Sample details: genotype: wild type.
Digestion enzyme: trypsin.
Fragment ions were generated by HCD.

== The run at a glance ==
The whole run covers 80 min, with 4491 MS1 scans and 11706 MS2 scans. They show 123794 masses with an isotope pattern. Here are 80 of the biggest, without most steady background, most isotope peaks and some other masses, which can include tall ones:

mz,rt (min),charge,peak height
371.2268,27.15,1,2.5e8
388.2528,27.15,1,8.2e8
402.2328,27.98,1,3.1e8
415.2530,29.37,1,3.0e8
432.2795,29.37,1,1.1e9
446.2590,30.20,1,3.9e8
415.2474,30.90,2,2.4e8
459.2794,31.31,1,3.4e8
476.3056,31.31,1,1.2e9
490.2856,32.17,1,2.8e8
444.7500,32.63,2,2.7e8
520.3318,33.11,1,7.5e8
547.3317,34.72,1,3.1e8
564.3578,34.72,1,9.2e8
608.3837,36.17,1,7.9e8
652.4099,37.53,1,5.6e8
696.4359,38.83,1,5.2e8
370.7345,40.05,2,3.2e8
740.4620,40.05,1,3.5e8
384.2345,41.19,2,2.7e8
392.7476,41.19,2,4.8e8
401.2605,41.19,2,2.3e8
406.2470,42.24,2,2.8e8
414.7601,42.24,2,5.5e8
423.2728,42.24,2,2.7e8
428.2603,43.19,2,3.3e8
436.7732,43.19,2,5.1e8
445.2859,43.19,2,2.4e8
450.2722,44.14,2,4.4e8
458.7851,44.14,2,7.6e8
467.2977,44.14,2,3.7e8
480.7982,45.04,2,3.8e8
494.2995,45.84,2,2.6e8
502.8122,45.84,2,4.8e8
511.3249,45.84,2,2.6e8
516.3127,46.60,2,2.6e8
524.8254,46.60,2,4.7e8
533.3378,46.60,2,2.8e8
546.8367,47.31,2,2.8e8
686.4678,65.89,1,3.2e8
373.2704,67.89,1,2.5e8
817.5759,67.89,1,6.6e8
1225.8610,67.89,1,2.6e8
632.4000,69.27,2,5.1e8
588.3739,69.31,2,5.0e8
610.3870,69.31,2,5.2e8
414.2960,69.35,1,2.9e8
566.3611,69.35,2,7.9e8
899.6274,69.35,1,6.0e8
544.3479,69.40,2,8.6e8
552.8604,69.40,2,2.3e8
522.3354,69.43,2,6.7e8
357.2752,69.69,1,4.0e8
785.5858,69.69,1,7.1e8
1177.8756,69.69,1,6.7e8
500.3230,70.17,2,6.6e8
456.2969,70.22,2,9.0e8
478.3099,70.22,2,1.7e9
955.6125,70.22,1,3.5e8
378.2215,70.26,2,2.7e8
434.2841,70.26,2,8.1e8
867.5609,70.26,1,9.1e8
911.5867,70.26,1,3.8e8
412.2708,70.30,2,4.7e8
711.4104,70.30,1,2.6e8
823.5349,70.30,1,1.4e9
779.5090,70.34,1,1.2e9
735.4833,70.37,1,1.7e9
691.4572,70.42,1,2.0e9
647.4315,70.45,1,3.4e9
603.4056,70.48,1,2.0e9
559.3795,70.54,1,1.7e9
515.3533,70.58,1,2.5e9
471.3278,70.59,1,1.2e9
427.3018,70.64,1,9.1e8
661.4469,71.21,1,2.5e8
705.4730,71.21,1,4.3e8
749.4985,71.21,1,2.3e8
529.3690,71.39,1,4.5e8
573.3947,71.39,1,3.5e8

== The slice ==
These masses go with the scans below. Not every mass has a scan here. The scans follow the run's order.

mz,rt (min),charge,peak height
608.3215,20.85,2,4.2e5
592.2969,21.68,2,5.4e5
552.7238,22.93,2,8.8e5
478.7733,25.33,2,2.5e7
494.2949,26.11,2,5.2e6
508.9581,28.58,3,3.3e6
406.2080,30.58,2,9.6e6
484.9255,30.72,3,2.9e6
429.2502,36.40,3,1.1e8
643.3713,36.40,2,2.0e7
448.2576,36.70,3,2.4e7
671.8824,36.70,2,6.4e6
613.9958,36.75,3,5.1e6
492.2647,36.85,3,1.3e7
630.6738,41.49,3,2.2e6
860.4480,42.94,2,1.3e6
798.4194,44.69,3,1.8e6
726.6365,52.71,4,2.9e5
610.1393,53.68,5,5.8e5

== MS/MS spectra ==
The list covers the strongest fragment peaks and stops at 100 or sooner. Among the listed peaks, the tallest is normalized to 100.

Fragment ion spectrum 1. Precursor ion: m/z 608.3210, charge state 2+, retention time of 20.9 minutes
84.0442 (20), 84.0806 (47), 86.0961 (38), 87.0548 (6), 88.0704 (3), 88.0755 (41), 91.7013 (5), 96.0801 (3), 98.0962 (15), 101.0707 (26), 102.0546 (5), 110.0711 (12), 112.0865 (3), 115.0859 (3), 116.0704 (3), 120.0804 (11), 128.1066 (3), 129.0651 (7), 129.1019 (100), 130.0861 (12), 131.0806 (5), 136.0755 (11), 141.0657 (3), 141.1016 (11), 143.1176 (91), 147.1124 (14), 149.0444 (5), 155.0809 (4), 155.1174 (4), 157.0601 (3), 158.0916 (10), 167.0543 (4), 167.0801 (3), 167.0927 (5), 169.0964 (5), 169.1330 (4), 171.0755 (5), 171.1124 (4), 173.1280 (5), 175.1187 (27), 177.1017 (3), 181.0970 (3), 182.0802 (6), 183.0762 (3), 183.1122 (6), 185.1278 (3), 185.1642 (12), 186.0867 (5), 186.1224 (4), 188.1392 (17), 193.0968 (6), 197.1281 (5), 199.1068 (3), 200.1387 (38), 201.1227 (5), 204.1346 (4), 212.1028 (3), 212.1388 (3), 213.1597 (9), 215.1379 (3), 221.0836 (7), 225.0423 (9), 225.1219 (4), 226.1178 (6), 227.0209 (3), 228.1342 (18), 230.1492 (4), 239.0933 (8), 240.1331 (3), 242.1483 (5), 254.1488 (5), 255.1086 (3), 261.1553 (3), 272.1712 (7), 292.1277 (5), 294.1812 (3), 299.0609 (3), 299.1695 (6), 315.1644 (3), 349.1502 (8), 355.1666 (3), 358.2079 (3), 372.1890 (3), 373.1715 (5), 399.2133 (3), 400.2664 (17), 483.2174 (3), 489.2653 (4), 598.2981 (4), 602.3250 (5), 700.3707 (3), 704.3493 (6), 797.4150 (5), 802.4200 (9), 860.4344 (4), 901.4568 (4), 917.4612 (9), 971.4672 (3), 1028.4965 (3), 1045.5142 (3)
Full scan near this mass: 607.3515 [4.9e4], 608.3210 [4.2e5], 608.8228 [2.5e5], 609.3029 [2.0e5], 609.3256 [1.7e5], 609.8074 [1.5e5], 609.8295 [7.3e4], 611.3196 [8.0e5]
First choice: [Carbamidomethyl]-IQDSLSDKPR [moderate]
Interpreted peaks:
m/z 143.1176: a1
m/z 84.0806: imm. K-NH3
m/z 86.0961: imm. L/I
m/z 175.1187: y1
m/z 101.0707: imm. Q
m/z 84.0442: imm. Q-NH3
m/z 400.2664: y3
m/z 158.0916: y1-NH3
m/z 917.4612: y8
m/z 272.1712: y2
m/z 299.1695: b2
m/z 602.3250: y5
m/z 171.1124: b1
m/z 1028.4965: y9-NH3
m/z 483.2174: b4-H2O
m/z 358.2079: y6(2+)
m/z 112.0865: imm. R-NH3

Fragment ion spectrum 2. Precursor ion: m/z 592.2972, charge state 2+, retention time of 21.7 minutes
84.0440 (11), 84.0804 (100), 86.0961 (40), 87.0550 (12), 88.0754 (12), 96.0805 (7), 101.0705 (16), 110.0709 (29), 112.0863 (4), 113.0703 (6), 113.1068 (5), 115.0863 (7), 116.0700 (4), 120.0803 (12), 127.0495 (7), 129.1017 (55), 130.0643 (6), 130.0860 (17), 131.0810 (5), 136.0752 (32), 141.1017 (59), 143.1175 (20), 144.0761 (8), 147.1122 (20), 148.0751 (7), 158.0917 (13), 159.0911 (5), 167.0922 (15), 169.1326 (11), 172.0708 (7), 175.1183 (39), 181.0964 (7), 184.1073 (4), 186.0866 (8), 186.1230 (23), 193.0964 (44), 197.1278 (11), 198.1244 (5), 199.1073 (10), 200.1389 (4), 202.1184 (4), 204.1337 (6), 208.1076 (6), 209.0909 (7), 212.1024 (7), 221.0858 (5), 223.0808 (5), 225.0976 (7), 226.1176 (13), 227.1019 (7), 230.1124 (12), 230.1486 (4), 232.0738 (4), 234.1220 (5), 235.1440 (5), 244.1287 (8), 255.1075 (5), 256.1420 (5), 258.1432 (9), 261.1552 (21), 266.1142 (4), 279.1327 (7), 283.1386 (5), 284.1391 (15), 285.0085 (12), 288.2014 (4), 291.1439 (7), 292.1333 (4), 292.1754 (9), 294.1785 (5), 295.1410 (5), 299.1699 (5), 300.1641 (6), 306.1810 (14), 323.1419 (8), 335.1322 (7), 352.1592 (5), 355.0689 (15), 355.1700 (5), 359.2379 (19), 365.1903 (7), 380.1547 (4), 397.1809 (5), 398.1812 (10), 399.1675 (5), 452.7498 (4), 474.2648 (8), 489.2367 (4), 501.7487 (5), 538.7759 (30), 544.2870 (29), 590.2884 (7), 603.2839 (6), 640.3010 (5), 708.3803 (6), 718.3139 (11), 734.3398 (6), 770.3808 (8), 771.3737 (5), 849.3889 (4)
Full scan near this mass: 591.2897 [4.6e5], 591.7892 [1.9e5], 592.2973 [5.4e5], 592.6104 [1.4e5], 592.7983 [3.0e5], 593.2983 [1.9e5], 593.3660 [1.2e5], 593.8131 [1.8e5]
First choice: [Carbamidomethyl]-KNNPEPWNK [very weak] / K[Carbamidomethyl]NNPEPWNK [very weak]
Interpreted peaks, taking the likeliest candidate:
m/z 84.0804: imm. K-NH3
m/z 129.1017: y1-H2O
m/z 544.2870: y4
m/z 186.1230: b1
m/z 261.1552: y2
m/z 147.1122: y1
m/z 130.0860: y1-NH3
m/z 87.0550: imm. N
m/z 84.0440: imm. E-H2O
m/z 244.1287: y2-NH3
m/z 770.3808: y6
m/z 300.1641: b2
m/z 159.0911: imm. W
m/z 283.1386: b2-NH3
m/z 640.3010: b5
m/z 397.1809: b3-NH3

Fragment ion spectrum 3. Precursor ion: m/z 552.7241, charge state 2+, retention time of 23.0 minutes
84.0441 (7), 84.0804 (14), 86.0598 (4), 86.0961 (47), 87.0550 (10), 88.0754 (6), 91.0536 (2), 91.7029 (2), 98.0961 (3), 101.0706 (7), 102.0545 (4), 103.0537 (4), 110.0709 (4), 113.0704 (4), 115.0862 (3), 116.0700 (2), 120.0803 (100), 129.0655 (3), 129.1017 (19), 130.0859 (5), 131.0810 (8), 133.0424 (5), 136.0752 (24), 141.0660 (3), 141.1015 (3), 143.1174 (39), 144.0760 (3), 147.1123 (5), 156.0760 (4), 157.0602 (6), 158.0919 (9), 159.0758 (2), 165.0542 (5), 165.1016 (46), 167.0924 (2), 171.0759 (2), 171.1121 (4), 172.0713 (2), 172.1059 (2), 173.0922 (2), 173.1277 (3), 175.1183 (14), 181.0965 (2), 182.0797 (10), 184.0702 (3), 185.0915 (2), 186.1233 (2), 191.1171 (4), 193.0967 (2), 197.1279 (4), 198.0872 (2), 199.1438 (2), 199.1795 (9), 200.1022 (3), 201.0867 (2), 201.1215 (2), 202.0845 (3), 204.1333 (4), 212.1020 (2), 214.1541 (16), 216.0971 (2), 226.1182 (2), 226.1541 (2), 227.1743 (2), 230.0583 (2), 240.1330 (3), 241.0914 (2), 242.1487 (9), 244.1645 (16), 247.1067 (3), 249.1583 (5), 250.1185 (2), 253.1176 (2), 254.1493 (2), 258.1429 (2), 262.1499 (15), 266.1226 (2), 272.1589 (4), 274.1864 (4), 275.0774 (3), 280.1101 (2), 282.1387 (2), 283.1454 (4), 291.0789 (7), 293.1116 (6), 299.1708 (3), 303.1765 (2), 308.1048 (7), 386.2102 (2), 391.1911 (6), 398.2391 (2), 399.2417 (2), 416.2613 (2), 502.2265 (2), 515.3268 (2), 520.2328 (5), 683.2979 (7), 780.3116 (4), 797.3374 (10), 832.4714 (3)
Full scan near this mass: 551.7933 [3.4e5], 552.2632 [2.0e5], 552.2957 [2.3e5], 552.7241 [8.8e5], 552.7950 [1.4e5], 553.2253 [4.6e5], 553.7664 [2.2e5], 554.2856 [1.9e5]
First choice: FC[Carbamidomethyl]NYEESR [strong]
Interpreted peaks:
m/z 120.0803: imm. F
m/z 136.0752: imm. Y
m/z 262.1499: y2
m/z 175.1183: y1
m/z 797.3374: y6
m/z 87.0550: imm. N
m/z 158.0919: y1-NH3
m/z 683.2979: y5
m/z 308.1048: b2
m/z 84.0441: imm. E-H2O
m/z 391.1911: y3
m/z 520.2328: y4
m/z 133.0424: imm. C(cam)
m/z 780.3116: y6-NH3
m/z 102.0545: imm. E
m/z 280.1101: a2
m/z 502.2265: y4-H2O

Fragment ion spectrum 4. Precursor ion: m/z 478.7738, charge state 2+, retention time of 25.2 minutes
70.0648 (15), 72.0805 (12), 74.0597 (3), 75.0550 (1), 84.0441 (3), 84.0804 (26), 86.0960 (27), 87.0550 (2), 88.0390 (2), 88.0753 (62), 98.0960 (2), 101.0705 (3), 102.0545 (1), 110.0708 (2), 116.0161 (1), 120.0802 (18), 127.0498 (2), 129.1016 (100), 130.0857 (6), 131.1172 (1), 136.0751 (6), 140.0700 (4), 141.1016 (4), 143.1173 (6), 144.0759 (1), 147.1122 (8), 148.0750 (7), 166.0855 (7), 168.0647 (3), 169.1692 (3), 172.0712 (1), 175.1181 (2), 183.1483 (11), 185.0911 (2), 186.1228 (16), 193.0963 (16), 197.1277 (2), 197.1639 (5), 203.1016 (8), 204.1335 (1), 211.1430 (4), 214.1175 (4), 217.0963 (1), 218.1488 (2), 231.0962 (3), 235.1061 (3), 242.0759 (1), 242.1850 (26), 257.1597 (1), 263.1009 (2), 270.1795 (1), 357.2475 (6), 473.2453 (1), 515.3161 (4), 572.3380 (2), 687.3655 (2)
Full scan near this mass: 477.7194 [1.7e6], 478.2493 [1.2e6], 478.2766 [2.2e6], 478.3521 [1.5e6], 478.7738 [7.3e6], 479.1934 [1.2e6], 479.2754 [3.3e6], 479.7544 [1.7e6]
First choice: [Carbamidomethyl]-VLDSGAPIK [weak]
Interpreted peaks:
m/z 129.1016: a1
m/z 86.0960: imm. L/I
m/z 242.1850: a2
m/z 84.0804: imm. K-NH3
m/z 70.0648: imm. P
m/z 72.0805: imm. V
m/z 183.1483: internal-PI-CO
m/z 147.1122: y1
m/z 130.0857: y1-NH3
m/z 357.2475: y3
m/z 211.1430: internal-PI
m/z 687.3655: y7
m/z 88.0390: imm. D
m/z 572.3380: y6
m/z 270.1795: b2

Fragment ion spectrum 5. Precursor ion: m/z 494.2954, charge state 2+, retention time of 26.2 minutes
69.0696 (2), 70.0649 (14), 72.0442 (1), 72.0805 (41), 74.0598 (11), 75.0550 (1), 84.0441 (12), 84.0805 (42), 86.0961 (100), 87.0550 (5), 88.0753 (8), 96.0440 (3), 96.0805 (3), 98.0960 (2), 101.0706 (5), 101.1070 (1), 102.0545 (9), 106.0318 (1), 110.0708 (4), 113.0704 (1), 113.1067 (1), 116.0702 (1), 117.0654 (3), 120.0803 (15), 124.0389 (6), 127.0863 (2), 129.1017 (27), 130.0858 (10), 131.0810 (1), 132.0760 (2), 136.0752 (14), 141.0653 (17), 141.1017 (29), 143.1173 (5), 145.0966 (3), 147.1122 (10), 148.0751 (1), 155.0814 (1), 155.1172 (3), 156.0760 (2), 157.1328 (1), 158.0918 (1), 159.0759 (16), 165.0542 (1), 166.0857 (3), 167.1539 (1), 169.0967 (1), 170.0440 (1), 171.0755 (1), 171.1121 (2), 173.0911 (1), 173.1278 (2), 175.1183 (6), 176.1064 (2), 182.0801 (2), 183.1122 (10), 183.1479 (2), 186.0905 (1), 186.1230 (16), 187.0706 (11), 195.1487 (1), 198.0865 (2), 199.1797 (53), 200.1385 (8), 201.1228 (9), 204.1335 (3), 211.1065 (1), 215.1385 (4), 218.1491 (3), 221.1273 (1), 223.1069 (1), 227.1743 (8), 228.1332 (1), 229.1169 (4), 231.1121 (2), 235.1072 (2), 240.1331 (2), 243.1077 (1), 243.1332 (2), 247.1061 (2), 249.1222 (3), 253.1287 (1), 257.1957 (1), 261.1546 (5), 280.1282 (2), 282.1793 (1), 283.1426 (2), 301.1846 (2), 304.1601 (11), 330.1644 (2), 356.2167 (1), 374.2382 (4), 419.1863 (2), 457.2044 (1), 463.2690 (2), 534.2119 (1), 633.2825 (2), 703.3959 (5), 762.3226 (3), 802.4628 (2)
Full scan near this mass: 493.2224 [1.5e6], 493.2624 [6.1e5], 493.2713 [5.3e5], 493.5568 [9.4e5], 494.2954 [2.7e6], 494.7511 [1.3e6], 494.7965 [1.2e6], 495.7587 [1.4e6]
First choice: [Carbamidomethyl]-KVSLELGGK [weak] / K[Carbamidomethyl]VSLELGGK [very weak]
Interpreted peaks, taking the likeliest candidate:
m/z 86.0961: imm. L/I
m/z 84.0805: imm. K-NH3
m/z 72.0805: imm. V
m/z 129.1017: y1-H2O
m/z 186.1230: b1
m/z 84.0441: imm. E-H2O
m/z 147.1122: y1
m/z 130.0858: y1-NH3
m/z 102.0545: imm. E
m/z 261.1546: y3
m/z 703.3959: y7
m/z 374.2382: y4
m/z 204.1335: y2
m/z 802.4628: y8
m/z 330.1644: internal-SLE
m/z 228.1332: internal-LGG
m/z 356.2167: internal-LEL
m/z 101.1070: imm. K
m/z 257.1957: a2

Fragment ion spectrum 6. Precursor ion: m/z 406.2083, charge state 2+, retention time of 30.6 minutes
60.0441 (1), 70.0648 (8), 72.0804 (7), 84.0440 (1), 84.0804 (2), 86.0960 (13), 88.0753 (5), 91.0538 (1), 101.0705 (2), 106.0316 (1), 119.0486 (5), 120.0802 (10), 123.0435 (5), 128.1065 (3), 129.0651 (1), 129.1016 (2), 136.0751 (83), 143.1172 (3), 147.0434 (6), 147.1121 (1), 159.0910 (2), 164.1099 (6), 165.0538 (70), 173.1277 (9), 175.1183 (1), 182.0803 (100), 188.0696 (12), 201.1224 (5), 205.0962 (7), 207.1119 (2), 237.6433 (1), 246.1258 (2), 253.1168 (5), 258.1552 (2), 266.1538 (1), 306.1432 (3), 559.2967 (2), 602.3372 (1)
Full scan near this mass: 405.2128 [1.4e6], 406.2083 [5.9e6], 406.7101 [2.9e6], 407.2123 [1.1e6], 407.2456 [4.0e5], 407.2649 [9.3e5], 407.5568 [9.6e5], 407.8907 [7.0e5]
First choice: RTPFGAY [moderate]
Interpreted peaks:
m/z 182.0803: y1
m/z 136.0751: imm. Y
m/z 120.0802: imm. F
m/z 70.0648: imm. P
m/z 205.0962: internal-FG
m/z 253.1168: y2
m/z 101.0705: internal-GA-CO
m/z 258.1552: b2
m/z 559.2967: b5
m/z 129.0651: internal-GA

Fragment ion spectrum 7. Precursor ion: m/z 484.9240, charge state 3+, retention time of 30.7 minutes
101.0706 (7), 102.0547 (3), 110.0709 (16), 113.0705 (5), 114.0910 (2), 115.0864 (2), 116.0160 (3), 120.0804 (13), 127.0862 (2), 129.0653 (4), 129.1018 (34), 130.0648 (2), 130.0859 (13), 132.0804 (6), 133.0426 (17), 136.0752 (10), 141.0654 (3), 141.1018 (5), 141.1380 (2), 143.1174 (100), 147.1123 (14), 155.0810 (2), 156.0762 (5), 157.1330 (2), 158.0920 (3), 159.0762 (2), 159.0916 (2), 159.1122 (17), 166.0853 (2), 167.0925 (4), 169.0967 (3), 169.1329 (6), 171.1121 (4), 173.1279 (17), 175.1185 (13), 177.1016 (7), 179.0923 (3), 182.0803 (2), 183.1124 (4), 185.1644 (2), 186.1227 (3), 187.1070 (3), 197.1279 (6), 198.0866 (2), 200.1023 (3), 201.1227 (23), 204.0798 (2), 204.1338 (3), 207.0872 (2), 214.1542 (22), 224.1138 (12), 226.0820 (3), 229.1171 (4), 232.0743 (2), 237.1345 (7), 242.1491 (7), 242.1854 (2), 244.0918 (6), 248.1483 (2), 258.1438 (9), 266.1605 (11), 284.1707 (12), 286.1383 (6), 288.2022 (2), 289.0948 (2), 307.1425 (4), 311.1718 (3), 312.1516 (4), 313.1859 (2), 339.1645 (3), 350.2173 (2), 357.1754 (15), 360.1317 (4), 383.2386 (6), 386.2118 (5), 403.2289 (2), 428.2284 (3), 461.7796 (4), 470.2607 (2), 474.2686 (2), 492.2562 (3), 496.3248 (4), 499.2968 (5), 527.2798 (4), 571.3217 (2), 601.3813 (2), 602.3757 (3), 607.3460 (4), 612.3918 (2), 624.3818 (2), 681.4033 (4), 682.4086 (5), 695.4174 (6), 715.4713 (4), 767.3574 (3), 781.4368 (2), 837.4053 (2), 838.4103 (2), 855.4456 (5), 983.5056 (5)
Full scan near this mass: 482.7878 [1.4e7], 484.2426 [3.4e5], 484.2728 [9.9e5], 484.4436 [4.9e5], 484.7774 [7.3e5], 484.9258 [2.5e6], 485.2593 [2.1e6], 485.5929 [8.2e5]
First choice: [Carbamidomethyl]-LADIGAC[Carbamidomethyl]AQIVHK [strong]
Interpreted peaks:
m/z 143.1174: a1
m/z 129.1018: y1-H2O
m/z 214.1542: a2
m/z 133.0426: imm. C(cam)
m/z 110.0709: imm. H
m/z 357.1754: b3
m/z 147.1123: y1
m/z 130.0859: y1-NH3
m/z 284.1707: y2
m/z 266.1605: y2-H2O
m/z 242.1491: b2
m/z 101.0706: imm. Q
m/z 695.4174: y6
m/z 383.2386: y3
m/z 286.1383: internal-DIG
m/z 983.5056: y9
m/z 855.4456: y7
m/z 527.2798: b5
m/z 360.1317: internal-C[Carbamidomethyl]AQ
m/z 496.3248: y4
m/z 171.1121: b1
m/z 339.1645: b3-H2O
m/z 492.2562: y9(2+)
m/z 428.2284: y7(2+)
m/z 624.3818: y5
m/z 289.0948: internal-GAC[Carbamidomethyl]
m/z 313.1859: internal-AQI
m/z 470.2607: b4
m/z 350.2173: internal-IVH

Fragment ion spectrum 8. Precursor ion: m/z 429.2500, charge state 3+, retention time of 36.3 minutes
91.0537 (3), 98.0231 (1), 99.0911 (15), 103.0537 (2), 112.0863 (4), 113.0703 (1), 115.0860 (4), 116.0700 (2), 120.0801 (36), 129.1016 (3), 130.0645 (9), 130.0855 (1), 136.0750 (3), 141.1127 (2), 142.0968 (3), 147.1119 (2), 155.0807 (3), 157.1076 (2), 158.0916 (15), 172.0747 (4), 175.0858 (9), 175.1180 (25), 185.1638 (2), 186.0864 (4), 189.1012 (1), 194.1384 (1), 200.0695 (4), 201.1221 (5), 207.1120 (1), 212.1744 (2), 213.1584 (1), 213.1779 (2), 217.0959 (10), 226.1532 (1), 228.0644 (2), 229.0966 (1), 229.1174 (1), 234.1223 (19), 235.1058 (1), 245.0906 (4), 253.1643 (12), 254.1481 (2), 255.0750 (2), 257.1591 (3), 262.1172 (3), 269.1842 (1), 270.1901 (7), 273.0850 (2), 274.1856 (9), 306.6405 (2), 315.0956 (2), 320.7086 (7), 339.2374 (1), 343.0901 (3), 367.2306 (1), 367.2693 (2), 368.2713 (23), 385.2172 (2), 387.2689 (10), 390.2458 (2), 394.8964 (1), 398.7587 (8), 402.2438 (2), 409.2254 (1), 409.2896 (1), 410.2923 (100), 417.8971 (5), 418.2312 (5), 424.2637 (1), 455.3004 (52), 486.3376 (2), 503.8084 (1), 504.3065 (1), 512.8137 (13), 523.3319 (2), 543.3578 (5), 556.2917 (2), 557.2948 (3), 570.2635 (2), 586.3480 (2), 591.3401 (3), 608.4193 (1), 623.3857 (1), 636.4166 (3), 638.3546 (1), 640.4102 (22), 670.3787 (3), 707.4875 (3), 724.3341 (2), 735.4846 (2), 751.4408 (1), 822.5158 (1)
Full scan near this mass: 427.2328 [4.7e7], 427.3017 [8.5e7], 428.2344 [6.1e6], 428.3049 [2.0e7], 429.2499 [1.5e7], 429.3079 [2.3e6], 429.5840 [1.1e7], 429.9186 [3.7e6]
First choice: NFDLRPGVIVR [very strong]
Interpreted peaks:
m/z 455.3004: y8(2+)
m/z 120.0801: imm. F
m/z 175.1180: y1
m/z 640.4102: y6
m/z 234.1223: a2
m/z 158.0916: y1-NH3
m/z 512.8137: y9(2+)
m/z 387.2689: y3
m/z 274.1856: y2
m/z 398.7587: y7(2+)
m/z 270.1901: internal-LR
m/z 320.7086: y6(2+)
m/z 543.3578: y5
m/z 201.1221: internal-DL-CO
m/z 112.0863: imm. R-NH3
m/z 245.0906: b2-NH3
m/z 257.1591: y2-NH3
m/z 155.0807: internal-PG
m/z 262.1172: b2
m/z 385.2172: internal-DLR
m/z 390.2458: y7-NH3(2+)
m/z 254.1481: internal-PGV
m/z 185.1638: internal-VI-CO
m/z 157.1076: y1-H2O
m/z 486.3376: y4
m/z 586.3480: y10(2+)
m/z 367.2306: internal-PGVI
m/z 194.1384: y3(2+)
m/z 213.1584: internal-VI
m/z 229.1174: internal-DL
m/z 623.3857: y6-NH3
m/z 424.2637: internal-LRPG
m/z 503.8084: y9-H2O(2+)

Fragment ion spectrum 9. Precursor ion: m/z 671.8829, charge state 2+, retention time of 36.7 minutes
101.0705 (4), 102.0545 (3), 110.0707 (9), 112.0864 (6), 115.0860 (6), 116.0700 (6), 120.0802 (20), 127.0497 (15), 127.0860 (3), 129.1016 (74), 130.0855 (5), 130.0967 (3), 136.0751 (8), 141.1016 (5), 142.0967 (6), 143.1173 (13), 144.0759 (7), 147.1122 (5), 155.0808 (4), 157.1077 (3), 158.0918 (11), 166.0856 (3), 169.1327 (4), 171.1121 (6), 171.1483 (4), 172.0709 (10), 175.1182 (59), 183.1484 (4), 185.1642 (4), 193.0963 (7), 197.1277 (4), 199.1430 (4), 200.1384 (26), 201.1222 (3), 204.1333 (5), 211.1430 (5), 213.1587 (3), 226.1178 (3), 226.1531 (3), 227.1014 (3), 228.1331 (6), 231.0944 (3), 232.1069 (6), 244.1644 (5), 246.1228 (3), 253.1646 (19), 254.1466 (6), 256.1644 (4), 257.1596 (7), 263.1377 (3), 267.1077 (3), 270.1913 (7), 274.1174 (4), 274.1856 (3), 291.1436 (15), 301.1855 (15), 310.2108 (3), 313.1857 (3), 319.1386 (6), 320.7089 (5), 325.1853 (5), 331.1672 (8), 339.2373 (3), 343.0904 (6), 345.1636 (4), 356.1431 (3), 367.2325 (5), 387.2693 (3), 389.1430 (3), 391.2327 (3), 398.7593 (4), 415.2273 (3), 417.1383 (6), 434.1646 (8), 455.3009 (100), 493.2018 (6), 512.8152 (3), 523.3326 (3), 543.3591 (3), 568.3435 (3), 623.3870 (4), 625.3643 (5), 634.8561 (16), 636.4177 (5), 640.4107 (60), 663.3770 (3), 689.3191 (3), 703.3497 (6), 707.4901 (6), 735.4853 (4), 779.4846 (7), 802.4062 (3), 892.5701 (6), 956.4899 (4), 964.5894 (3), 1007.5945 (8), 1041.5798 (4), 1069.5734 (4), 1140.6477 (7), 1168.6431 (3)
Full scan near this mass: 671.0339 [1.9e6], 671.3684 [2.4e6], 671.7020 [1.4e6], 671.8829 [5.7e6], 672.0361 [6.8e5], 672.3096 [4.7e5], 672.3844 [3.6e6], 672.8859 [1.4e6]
Compared with scan 8, this peptide measures about 57.02 Da heavier. The peaks in common include scan 8's y2, y3, y5, y6, y6(2+), y7(2+), y8(2+) and y9(2+). Shifted by that mass: scan 8's b2 to 319.1386.
First choice: [Carbamidomethyl]-NFDLRPGVIVR [strong]
Interpreted peaks:
m/z 455.3009: y8(2+)
m/z 640.4107: y6
m/z 175.1182: y1
m/z 120.0802: imm. F
m/z 291.1436: a2
m/z 158.0918: y1-NH3
m/z 172.0709: b1
m/z 1007.5945: y9-NH3
m/z 434.1646: b3
m/z 1140.6477: a10
m/z 257.1596: y2-NH3
m/z 270.1913: internal-LR
m/z 144.0759: a1
m/z 779.4846: y7-NH3
m/z 417.1383: b3-NH3
m/z 319.1386: b2
m/z 892.5701: y8-NH3
m/z 703.3497: b5
m/z 112.0864: imm. R-NH3
m/z 254.1466: internal-PGV
m/z 367.2325: internal-PGVI
m/z 320.7089: y6(2+)
m/z 155.0808: internal-PG
m/z 1069.5734: b9
m/z 398.7593: y7(2+)
m/z 956.4899: b8
m/z 1041.5798: a9
m/z 185.1642: internal-VI-CO
m/z 623.3870: y6-NH3
m/z 387.2693: y3
m/z 543.3591: y5
m/z 274.1856: y2
m/z 157.1077: y1-H2O
m/z 213.1587: internal-VI
m/z 1168.6431: b10
m/z 512.8152: y9(2+)
m/z 127.0860: internal-PG-CO

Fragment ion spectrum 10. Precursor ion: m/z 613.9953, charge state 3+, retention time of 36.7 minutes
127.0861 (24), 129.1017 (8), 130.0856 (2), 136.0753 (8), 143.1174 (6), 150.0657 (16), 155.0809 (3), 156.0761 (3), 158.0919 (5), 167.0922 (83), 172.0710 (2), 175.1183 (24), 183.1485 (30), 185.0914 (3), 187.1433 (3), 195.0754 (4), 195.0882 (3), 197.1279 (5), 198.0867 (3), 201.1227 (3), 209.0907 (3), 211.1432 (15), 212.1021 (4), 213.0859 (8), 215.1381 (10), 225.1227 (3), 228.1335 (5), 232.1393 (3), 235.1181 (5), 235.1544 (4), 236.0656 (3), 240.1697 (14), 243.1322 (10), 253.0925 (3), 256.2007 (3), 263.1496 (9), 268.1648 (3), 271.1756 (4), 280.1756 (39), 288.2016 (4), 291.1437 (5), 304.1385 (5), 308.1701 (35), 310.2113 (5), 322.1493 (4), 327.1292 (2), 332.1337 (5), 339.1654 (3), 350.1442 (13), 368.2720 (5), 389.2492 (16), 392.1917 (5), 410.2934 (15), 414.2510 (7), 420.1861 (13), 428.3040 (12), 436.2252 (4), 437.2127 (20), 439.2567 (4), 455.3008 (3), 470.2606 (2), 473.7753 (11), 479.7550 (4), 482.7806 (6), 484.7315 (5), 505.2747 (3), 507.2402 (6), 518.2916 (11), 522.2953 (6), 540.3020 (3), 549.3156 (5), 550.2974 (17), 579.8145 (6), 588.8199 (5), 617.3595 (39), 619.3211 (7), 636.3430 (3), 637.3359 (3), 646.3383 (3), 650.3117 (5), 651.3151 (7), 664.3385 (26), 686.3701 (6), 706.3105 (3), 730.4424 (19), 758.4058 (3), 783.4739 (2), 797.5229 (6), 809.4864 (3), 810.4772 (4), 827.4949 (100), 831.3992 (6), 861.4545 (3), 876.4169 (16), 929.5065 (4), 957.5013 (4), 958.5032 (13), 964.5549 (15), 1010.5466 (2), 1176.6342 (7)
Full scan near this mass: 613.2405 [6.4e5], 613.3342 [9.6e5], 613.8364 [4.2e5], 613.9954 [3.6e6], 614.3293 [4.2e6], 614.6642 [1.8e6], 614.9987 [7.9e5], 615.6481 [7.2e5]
First choice: [Carbamidomethyl]-HLEINPDHPIVETLR [moderate] / H[Carbamidomethyl]LEINPDHPIVETLR [very weak]
Interpreted peaks, taking the likeliest candidate:
m/z 827.4949: y7
m/z 167.0922: a1
m/z 617.3595: y5
m/z 280.1756: a2
m/z 308.1701: b2
m/z 183.1485: internal-PI-CO
m/z 664.3385: b5
m/z 175.1183: y1
m/z 437.2127: b3
m/z 730.4424: y6
m/z 550.2974: b4
m/z 876.4169: b7
m/z 389.2492: y3
m/z 964.5549: y8
m/z 211.1432: internal-PI
m/z 350.1442: internal-PDH
m/z 518.2916: y4
m/z 473.7753: y8-H2O(2+)
m/z 243.1322: internal-LE
m/z 215.1381: internal-TL
m/z 213.0859: internal-PD
m/z 414.2510: y7(2+)
m/z 1176.6342: y10
m/z 507.2402: b8(2+)
m/z 482.7806: y8(2+)
m/z 579.8145: y10-H2O(2+)
m/z 228.1335: internal-IN
m/z 197.1279: internal-TL-H2O
m/z 158.0919: y1-NH3
m/z 235.1181: internal-HP
m/z 310.2113: internal-PIV
m/z 588.8199: y10(2+)
m/z 212.1021: internal-NP
m/z 271.1756: y2-NH3
m/z 439.2567: internal-PIVE
m/z 288.2016: y2
m/z 540.3020: internal-PIVET
m/z 636.3430: a5
m/z 225.1227: internal-LE-H2O
m/z 187.1433: internal-TL-CO
m/z 185.0914: internal-PD-CO
m/z 809.4864: y7-H2O
m/z 195.0882: b1
m/z 253.0925: internal-DH
m/z 470.2606: internal-LEIN
m/z 327.1292: internal-NPD

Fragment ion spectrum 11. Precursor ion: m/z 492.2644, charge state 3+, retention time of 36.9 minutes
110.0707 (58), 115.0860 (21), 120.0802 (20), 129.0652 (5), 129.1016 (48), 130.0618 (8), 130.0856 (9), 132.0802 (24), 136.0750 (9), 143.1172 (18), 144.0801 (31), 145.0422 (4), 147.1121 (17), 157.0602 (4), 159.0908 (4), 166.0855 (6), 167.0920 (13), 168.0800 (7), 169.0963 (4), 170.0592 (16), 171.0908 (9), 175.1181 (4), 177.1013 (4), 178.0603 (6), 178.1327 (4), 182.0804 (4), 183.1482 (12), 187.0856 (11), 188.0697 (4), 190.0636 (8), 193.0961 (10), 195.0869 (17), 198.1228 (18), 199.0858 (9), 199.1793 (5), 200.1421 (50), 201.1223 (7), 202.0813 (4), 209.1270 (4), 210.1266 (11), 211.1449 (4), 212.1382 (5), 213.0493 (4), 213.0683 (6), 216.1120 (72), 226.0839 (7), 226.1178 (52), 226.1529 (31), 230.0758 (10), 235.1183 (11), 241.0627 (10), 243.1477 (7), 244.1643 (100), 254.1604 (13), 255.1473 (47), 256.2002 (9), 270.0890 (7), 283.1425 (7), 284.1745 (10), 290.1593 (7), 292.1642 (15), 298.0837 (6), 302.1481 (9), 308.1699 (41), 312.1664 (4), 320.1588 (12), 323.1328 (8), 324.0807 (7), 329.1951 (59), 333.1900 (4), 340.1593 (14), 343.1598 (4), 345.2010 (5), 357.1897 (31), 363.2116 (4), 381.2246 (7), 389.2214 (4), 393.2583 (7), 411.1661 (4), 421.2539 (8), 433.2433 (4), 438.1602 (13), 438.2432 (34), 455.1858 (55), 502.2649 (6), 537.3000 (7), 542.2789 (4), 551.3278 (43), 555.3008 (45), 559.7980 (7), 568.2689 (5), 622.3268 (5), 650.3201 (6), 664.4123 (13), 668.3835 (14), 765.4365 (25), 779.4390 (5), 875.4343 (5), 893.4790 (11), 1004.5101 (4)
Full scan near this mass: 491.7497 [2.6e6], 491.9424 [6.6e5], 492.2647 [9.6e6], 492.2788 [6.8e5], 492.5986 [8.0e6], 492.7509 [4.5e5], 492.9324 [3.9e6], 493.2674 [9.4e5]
First choice: [Carbamidomethyl]-WLPQNDLLGHPK [very weak]
Interpreted peaks:
m/z 244.1643: y2
m/z 216.1120: a1
m/z 329.1951: a2
m/z 110.0707: imm. H
m/z 455.1858: internal-PQND
m/z 129.1016: y1-H2O
m/z 551.3278: y5
m/z 308.1699: internal-LGH
m/z 438.2432: y4
m/z 357.1897: b2
m/z 226.1529: y2-H2O
m/z 147.1121: y1
m/z 340.1593: internal-PQN
m/z 664.4123: y6
m/z 893.4790: y8
m/z 130.0856: y1-NH3
m/z 421.2539: internal-LLGH
m/z 381.2246: y3
m/z 559.7980: y10(2+)
m/z 502.2649: y9-H2O(2+)
m/z 779.4390: y7
m/z 568.2689: internal-PQNDL
m/z 1004.5101: y9-NH3
m/z 363.2116: y3-H2O
m/z 343.1598: internal-NDL
m/z 159.0908: imm. W

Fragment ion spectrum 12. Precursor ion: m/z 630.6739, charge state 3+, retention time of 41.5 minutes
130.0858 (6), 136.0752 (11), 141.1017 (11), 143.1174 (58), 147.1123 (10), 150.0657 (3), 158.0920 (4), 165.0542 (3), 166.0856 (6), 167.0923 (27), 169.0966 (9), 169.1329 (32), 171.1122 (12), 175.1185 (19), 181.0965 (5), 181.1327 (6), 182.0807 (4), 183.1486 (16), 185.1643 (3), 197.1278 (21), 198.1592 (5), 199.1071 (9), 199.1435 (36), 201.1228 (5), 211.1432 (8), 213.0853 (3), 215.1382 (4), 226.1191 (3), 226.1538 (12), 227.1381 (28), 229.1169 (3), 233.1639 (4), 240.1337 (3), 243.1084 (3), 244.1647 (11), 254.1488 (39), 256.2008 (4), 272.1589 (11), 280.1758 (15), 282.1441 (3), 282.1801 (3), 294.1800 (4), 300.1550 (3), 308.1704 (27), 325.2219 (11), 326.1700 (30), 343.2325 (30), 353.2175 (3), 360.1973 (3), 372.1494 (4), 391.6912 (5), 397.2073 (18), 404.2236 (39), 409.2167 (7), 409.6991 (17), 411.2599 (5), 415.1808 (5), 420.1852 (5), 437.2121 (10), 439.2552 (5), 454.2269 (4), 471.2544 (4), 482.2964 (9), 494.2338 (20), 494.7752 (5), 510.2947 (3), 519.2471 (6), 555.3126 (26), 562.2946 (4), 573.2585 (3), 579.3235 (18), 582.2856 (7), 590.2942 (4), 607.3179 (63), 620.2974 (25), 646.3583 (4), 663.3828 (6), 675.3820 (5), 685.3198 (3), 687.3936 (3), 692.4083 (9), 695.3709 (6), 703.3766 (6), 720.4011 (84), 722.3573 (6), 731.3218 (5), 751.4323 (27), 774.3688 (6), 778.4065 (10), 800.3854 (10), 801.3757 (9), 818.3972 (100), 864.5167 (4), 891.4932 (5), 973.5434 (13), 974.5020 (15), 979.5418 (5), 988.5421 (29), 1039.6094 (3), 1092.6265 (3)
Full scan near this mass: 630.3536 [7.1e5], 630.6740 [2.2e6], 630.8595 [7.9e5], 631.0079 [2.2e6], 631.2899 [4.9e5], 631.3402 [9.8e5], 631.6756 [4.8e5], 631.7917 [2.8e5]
First choice: [Carbamidomethyl]-HLEGLLPVGVPTTDTQR [weak] / H[Carbamidomethyl]LEGLLPVGVPTTDTQR [very weak]
Interpreted peaks, taking the likeliest candidate:
m/z 818.3972: y7
m/z 720.4011: b6
m/z 607.3179: b5
m/z 404.2236: y3
m/z 254.1488: internal-PVG
m/z 167.0923: a1
m/z 308.1704: b2
m/z 620.2974: y5
m/z 494.2338: b4
m/z 175.1185: y1
m/z 579.3235: a5
m/z 409.6991: y7(2+)
m/z 280.1758: a2
m/z 973.5434: b9
m/z 800.3854: y7-H2O
m/z 437.2121: b3
m/z 692.4083: a6
m/z 801.3757: y7-NH3
m/z 409.2167: a3
m/z 519.2471: y4
m/z 415.1808: internal-PTTD
m/z 158.0920: y1-NH3
m/z 282.1441: internal-LEG-H2O
m/z 353.2175: internal-PVGV
m/z 300.1550: internal-LEG

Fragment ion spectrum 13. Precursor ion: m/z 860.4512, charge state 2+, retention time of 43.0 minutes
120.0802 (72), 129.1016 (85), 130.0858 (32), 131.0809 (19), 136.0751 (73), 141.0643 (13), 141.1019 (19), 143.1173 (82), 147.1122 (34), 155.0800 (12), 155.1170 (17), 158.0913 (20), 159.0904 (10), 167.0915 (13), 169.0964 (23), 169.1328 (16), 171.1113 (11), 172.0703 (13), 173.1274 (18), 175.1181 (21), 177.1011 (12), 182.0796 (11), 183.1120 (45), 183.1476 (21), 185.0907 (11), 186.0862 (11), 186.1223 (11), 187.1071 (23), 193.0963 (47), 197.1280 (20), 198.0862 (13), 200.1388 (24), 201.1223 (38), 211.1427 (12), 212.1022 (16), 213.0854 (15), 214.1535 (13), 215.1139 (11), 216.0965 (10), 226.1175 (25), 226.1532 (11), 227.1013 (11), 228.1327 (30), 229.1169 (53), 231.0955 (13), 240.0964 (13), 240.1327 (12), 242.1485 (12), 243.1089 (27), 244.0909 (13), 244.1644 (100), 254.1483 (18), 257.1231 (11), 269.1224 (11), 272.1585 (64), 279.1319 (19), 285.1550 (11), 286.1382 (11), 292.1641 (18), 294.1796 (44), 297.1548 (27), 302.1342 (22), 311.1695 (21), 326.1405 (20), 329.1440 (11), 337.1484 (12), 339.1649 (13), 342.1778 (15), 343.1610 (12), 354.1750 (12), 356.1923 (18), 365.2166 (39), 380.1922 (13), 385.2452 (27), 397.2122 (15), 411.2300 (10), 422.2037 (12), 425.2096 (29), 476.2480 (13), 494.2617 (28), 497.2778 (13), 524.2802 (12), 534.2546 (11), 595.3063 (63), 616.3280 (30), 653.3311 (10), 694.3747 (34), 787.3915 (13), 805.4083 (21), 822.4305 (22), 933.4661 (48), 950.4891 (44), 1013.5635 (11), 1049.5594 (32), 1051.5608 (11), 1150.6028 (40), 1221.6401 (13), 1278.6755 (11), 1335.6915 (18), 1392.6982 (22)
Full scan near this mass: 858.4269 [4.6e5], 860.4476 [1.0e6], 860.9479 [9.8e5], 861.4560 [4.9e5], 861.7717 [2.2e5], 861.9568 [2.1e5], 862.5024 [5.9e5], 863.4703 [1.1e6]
First choice: LDVGGGATVQQVTEAFK [very strong]
Interpreted peaks:
m/z 129.1016: y1-H2O
m/z 120.0802: imm. F
m/z 272.1585: internal-ATV
m/z 595.3063: y5
m/z 229.1169: b2
m/z 933.4661: y8-NH3
m/z 950.4891: y8
m/z 294.1796: y2
m/z 1150.6028: y10
m/z 365.2166: y3
m/z 201.1223: a2
m/z 694.3747: y6
m/z 147.1122: y1
m/z 1049.5594: y9
m/z 130.0858: y1-NH3
m/z 494.2617: y4
m/z 243.1089: internal-GGGA
m/z 822.4305: y7
m/z 1392.6982: y14
m/z 302.1342: internal-TEA
m/z 805.4083: y7-NH3
m/z 356.1923: internal-VQQ
m/z 1335.6915: y13
m/z 254.1483: internal-ATV-H2O
m/z 1221.6401: y11
m/z 476.2480: y4-H2O
m/z 172.0703: internal-GGG
m/z 186.0862: internal-GGA
m/z 329.1440: internal-DVGG
m/z 1278.6755: y12

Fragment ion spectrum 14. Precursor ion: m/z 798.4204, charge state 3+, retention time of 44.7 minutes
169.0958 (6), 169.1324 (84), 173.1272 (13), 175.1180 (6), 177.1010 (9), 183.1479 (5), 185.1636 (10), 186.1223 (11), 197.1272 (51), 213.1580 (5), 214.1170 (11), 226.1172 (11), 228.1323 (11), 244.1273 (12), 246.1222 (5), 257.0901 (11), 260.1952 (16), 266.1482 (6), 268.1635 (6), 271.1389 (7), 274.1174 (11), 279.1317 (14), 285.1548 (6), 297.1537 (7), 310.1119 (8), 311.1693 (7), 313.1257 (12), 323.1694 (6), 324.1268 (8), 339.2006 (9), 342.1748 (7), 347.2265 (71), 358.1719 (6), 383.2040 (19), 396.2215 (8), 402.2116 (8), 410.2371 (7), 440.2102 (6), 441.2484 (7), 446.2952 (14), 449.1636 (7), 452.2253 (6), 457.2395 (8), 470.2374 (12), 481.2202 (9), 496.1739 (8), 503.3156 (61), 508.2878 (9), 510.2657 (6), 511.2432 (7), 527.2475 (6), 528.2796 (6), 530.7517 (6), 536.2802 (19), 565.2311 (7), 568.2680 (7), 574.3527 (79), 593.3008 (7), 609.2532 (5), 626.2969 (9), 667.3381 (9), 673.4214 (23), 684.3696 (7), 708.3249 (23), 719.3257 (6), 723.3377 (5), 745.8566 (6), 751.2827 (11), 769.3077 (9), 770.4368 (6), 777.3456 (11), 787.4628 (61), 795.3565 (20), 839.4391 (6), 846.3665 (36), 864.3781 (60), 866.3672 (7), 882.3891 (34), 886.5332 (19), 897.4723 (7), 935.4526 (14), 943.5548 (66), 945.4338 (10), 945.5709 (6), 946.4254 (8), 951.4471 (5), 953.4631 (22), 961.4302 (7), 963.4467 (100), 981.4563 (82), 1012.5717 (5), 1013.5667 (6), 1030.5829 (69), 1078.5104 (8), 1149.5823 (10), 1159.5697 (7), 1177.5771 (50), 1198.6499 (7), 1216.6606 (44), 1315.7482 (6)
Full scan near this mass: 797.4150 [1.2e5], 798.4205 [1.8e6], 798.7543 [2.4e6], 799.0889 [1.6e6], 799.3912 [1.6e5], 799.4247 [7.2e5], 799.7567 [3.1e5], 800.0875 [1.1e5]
First choice: VLGEHGDSSVPVWSGVNVAGVSLK [very strong]
Interpreted peaks:
m/z 963.4467: b10-H2O
m/z 169.1324: internal-VP-CO
m/z 981.4563: b10
m/z 574.3527: y6
m/z 347.2265: y3
m/z 1030.5829: y11
m/z 943.5548: y10
m/z 503.3156: y5
m/z 787.4628: y8
m/z 864.3781: b9-H2O
m/z 197.1272: internal-VP
m/z 1177.5771: b12
m/z 1216.6606: y12
m/z 882.3891: b9
m/z 673.4214: y7
m/z 708.3249: b7
m/z 953.4631: a10
m/z 795.3565: b8
m/z 383.2040: internal-PVW
m/z 536.2802: b5
m/z 886.5332: y9
m/z 260.1952: y2
m/z 446.2952: y4
m/z 470.2374: internal-PVWS
m/z 244.1273: internal-SGV
m/z 274.1174: internal-WS
m/z 186.1223: internal-VN-CO
m/z 226.1172: internal-SGV-H2O
m/z 214.1170: internal-VN
m/z 228.1323: internal-VAG
m/z 777.3456: b8-H2O
m/z 1149.5823: a12
m/z 185.1636: a2
m/z 508.2878: a5
m/z 1078.5104: b11
m/z 324.1268: internal-GEH
m/z 310.1119: internal-HGD
m/z 342.1748: internal-NVAG
m/z 271.1389: internal-GVN
m/z 297.1537: b6(2+)
m/z 593.3008: b6
m/z 1198.6499: y12-H2O
m/z 1159.5697: b12-H2O
m/z 530.7517: b11-H2O(2+)
m/z 770.4368: y8-NH3
m/z 1013.5667: y11-H2O 13C
m/z 358.1719: internal-SGVN
m/z 285.1548: internal-NVA
m/z 1012.5717: y11-H2O
m/z 246.1222: internal-WS-CO
m/z 213.1580: b2

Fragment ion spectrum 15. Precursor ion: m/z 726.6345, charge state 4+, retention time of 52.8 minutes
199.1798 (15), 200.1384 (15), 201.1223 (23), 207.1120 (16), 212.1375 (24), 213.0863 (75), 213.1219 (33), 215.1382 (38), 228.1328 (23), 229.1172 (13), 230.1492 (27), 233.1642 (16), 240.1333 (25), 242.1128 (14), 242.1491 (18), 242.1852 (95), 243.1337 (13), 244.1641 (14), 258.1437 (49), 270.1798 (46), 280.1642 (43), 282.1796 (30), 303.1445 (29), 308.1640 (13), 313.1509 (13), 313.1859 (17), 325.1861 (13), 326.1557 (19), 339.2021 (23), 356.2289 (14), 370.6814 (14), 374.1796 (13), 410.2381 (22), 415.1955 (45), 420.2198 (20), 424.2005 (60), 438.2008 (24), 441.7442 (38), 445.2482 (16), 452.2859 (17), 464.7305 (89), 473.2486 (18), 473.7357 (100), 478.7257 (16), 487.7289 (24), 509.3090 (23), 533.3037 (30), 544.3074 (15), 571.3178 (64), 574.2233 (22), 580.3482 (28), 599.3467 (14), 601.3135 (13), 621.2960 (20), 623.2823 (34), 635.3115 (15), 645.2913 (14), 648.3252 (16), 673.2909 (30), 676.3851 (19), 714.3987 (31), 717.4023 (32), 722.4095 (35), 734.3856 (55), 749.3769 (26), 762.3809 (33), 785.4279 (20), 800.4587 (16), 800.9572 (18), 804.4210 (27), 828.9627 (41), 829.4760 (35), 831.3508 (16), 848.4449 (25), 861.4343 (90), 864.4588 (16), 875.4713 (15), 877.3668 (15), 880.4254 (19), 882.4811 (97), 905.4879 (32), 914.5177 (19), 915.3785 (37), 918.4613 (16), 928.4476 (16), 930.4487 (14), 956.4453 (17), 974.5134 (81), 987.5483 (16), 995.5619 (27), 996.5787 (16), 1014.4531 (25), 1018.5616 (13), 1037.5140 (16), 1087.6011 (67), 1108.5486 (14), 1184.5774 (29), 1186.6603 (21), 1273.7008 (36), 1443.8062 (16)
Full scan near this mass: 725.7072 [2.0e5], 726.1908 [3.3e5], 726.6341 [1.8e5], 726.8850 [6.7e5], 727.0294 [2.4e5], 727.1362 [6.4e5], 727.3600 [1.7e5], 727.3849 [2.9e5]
First choice: [Carbamidomethyl]-VTPGSTC[Carbamidomethyl]AVFGLGGVGLSVIIGC[Carbamidomethyl]KAAGAAR [very weak]
Interpreted peaks:
m/z 861.4343: y9
m/z 974.5134: y10
m/z 1087.6011: y11
m/z 258.1437: b2
m/z 270.1798: internal-VGL
m/z 828.9627: y18(2+)
m/z 1273.7008: y13
m/z 722.4095: y15(2+)
m/z 905.4879: y20-NH3(2+)
m/z 230.1492: a2
m/z 804.4210: y8
m/z 240.1333: b2-H2O
m/z 228.1328: internal-GLG
m/z 574.2233: internal-PGSTC[Carbamidomethyl]A
m/z 1186.6603: y12
m/z 800.9572: y17(2+) 13C
m/z 987.5483: y21(2+)
m/z 445.2482: y5
m/z 831.3508: b8
m/z 1443.8062: y15
m/z 800.4587: y17(2+)
m/z 544.3074: y11(2+)
m/z 242.1128: internal-PGS
m/z 930.4487: b9

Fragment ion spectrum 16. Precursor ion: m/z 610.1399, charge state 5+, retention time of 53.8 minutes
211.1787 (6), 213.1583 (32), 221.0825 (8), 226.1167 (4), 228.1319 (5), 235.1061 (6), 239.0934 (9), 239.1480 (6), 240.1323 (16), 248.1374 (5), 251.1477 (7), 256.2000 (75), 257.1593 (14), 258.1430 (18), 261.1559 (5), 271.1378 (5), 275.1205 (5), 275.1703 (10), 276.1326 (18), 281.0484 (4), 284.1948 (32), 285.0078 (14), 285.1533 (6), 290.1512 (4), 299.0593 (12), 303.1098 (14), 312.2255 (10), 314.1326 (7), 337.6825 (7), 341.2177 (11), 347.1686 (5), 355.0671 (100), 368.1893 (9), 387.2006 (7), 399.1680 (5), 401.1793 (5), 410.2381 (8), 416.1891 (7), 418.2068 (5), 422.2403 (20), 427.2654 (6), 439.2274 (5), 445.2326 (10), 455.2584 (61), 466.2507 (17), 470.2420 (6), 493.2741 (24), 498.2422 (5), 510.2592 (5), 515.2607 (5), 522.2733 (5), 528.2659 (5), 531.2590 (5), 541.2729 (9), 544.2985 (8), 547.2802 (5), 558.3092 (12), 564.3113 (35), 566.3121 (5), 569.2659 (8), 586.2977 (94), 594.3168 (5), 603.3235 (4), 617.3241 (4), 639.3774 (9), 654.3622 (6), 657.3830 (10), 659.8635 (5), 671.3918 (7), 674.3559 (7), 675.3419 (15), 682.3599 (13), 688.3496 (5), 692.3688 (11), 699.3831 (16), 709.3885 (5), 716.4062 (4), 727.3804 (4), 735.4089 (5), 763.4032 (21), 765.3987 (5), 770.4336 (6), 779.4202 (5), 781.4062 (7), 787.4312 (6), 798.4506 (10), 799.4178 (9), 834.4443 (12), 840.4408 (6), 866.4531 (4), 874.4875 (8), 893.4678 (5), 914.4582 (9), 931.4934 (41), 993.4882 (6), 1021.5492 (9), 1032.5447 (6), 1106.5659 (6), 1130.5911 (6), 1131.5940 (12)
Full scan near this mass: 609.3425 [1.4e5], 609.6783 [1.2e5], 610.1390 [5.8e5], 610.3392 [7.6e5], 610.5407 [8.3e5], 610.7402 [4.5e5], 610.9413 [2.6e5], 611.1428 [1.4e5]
First choice: [Carbamidomethyl]-LLGNMIVIVLGHHLGKDFTPAAQAAFQK [moderate]
Interpreted peaks:
m/z 586.2977: b5
m/z 256.2000: a2
m/z 455.2584: b4
m/z 931.4934: y9
m/z 564.3113: y5
m/z 284.1948: b2
m/z 213.1583: internal-IV
m/z 493.2741: y4
m/z 763.4032: y7
m/z 422.2403: y3
m/z 276.1326: internal-FQ
m/z 258.1430: y2-NH3
m/z 466.2507: y9(2+)
m/z 240.1323: internal-PAA
m/z 699.3831: b6
m/z 675.3419: y6-NH3
m/z 257.1593: y2-H2O
m/z 303.1098: internal-GNM
m/z 682.3599: b6-NH3
m/z 834.4443: y8
m/z 341.2177: b3
m/z 692.3688: y6
m/z 798.4506: b7
m/z 275.1703: y2
m/z 312.2255: internal-VIV
m/z 368.1893: internal-PAAQ
m/z 569.2659: b5-NH3
m/z 251.1477: internal-HL
m/z 671.3918: a6
m/z 285.1533: internal-LGN
m/z 427.2654: a4
m/z 1032.5447: y10
m/z 347.1686: internal-AFQ
m/z 418.2068: internal-QAAF
m/z 439.2274: internal-PAAQA
m/z 271.1378: internal-AAQ
m/z 248.1374: internal-FQ-CO
m/z 547.2802: y5-NH3

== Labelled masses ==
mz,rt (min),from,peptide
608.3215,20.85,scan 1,[Carbamidomethyl]-IQDSLSDKPR (uncertain)
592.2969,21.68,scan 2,[Carbamidomethyl]-KNNPEPWNK (only a guess)
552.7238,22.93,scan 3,FC[Carbamidomethyl]NYEESR
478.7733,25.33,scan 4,[Carbamidomethyl]-VLDSGAPIK (uncertain)
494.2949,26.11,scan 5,[Carbamidomethyl]-KVSLELGGK (uncertain)
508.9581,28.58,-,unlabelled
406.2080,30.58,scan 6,RTPFGAY (uncertain)
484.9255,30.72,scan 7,[Carbamidomethyl]-LADIGAC[Carbamidomethyl]AQIVHK
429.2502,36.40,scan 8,NFDLRPGVIVR
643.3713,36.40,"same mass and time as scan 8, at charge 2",NFDLRPGVIVR
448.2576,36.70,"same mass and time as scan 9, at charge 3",[Carbamidomethyl]-NFDLRPGVIVR
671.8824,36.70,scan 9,[Carbamidomethyl]-NFDLRPGVIVR
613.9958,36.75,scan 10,[Carbamidomethyl]-HLEINPDHPIVETLR (site uncertain)
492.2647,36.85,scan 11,[Carbamidomethyl]-WLPQNDLLGHPK (only a guess)
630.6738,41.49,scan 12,[Carbamidomethyl]-HLEGLLPVGVPTTDTQR (uncertain)
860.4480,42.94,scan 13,LDVGGGATVQQVTEAFK
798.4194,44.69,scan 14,VLGEHGDSSVPVWSGVNVAGVSLK
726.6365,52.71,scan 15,[Carbamidomethyl]-VTPGSTC[Carbamidomethyl]AVFGLGGVGLSVIIGC[Carbamidomethyl]KAAGAAR (only a guess)
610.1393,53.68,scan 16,[Carbamidomethyl]-LLGNMIVIVLGHHLGKDFTPAAQAAFQK (uncertain)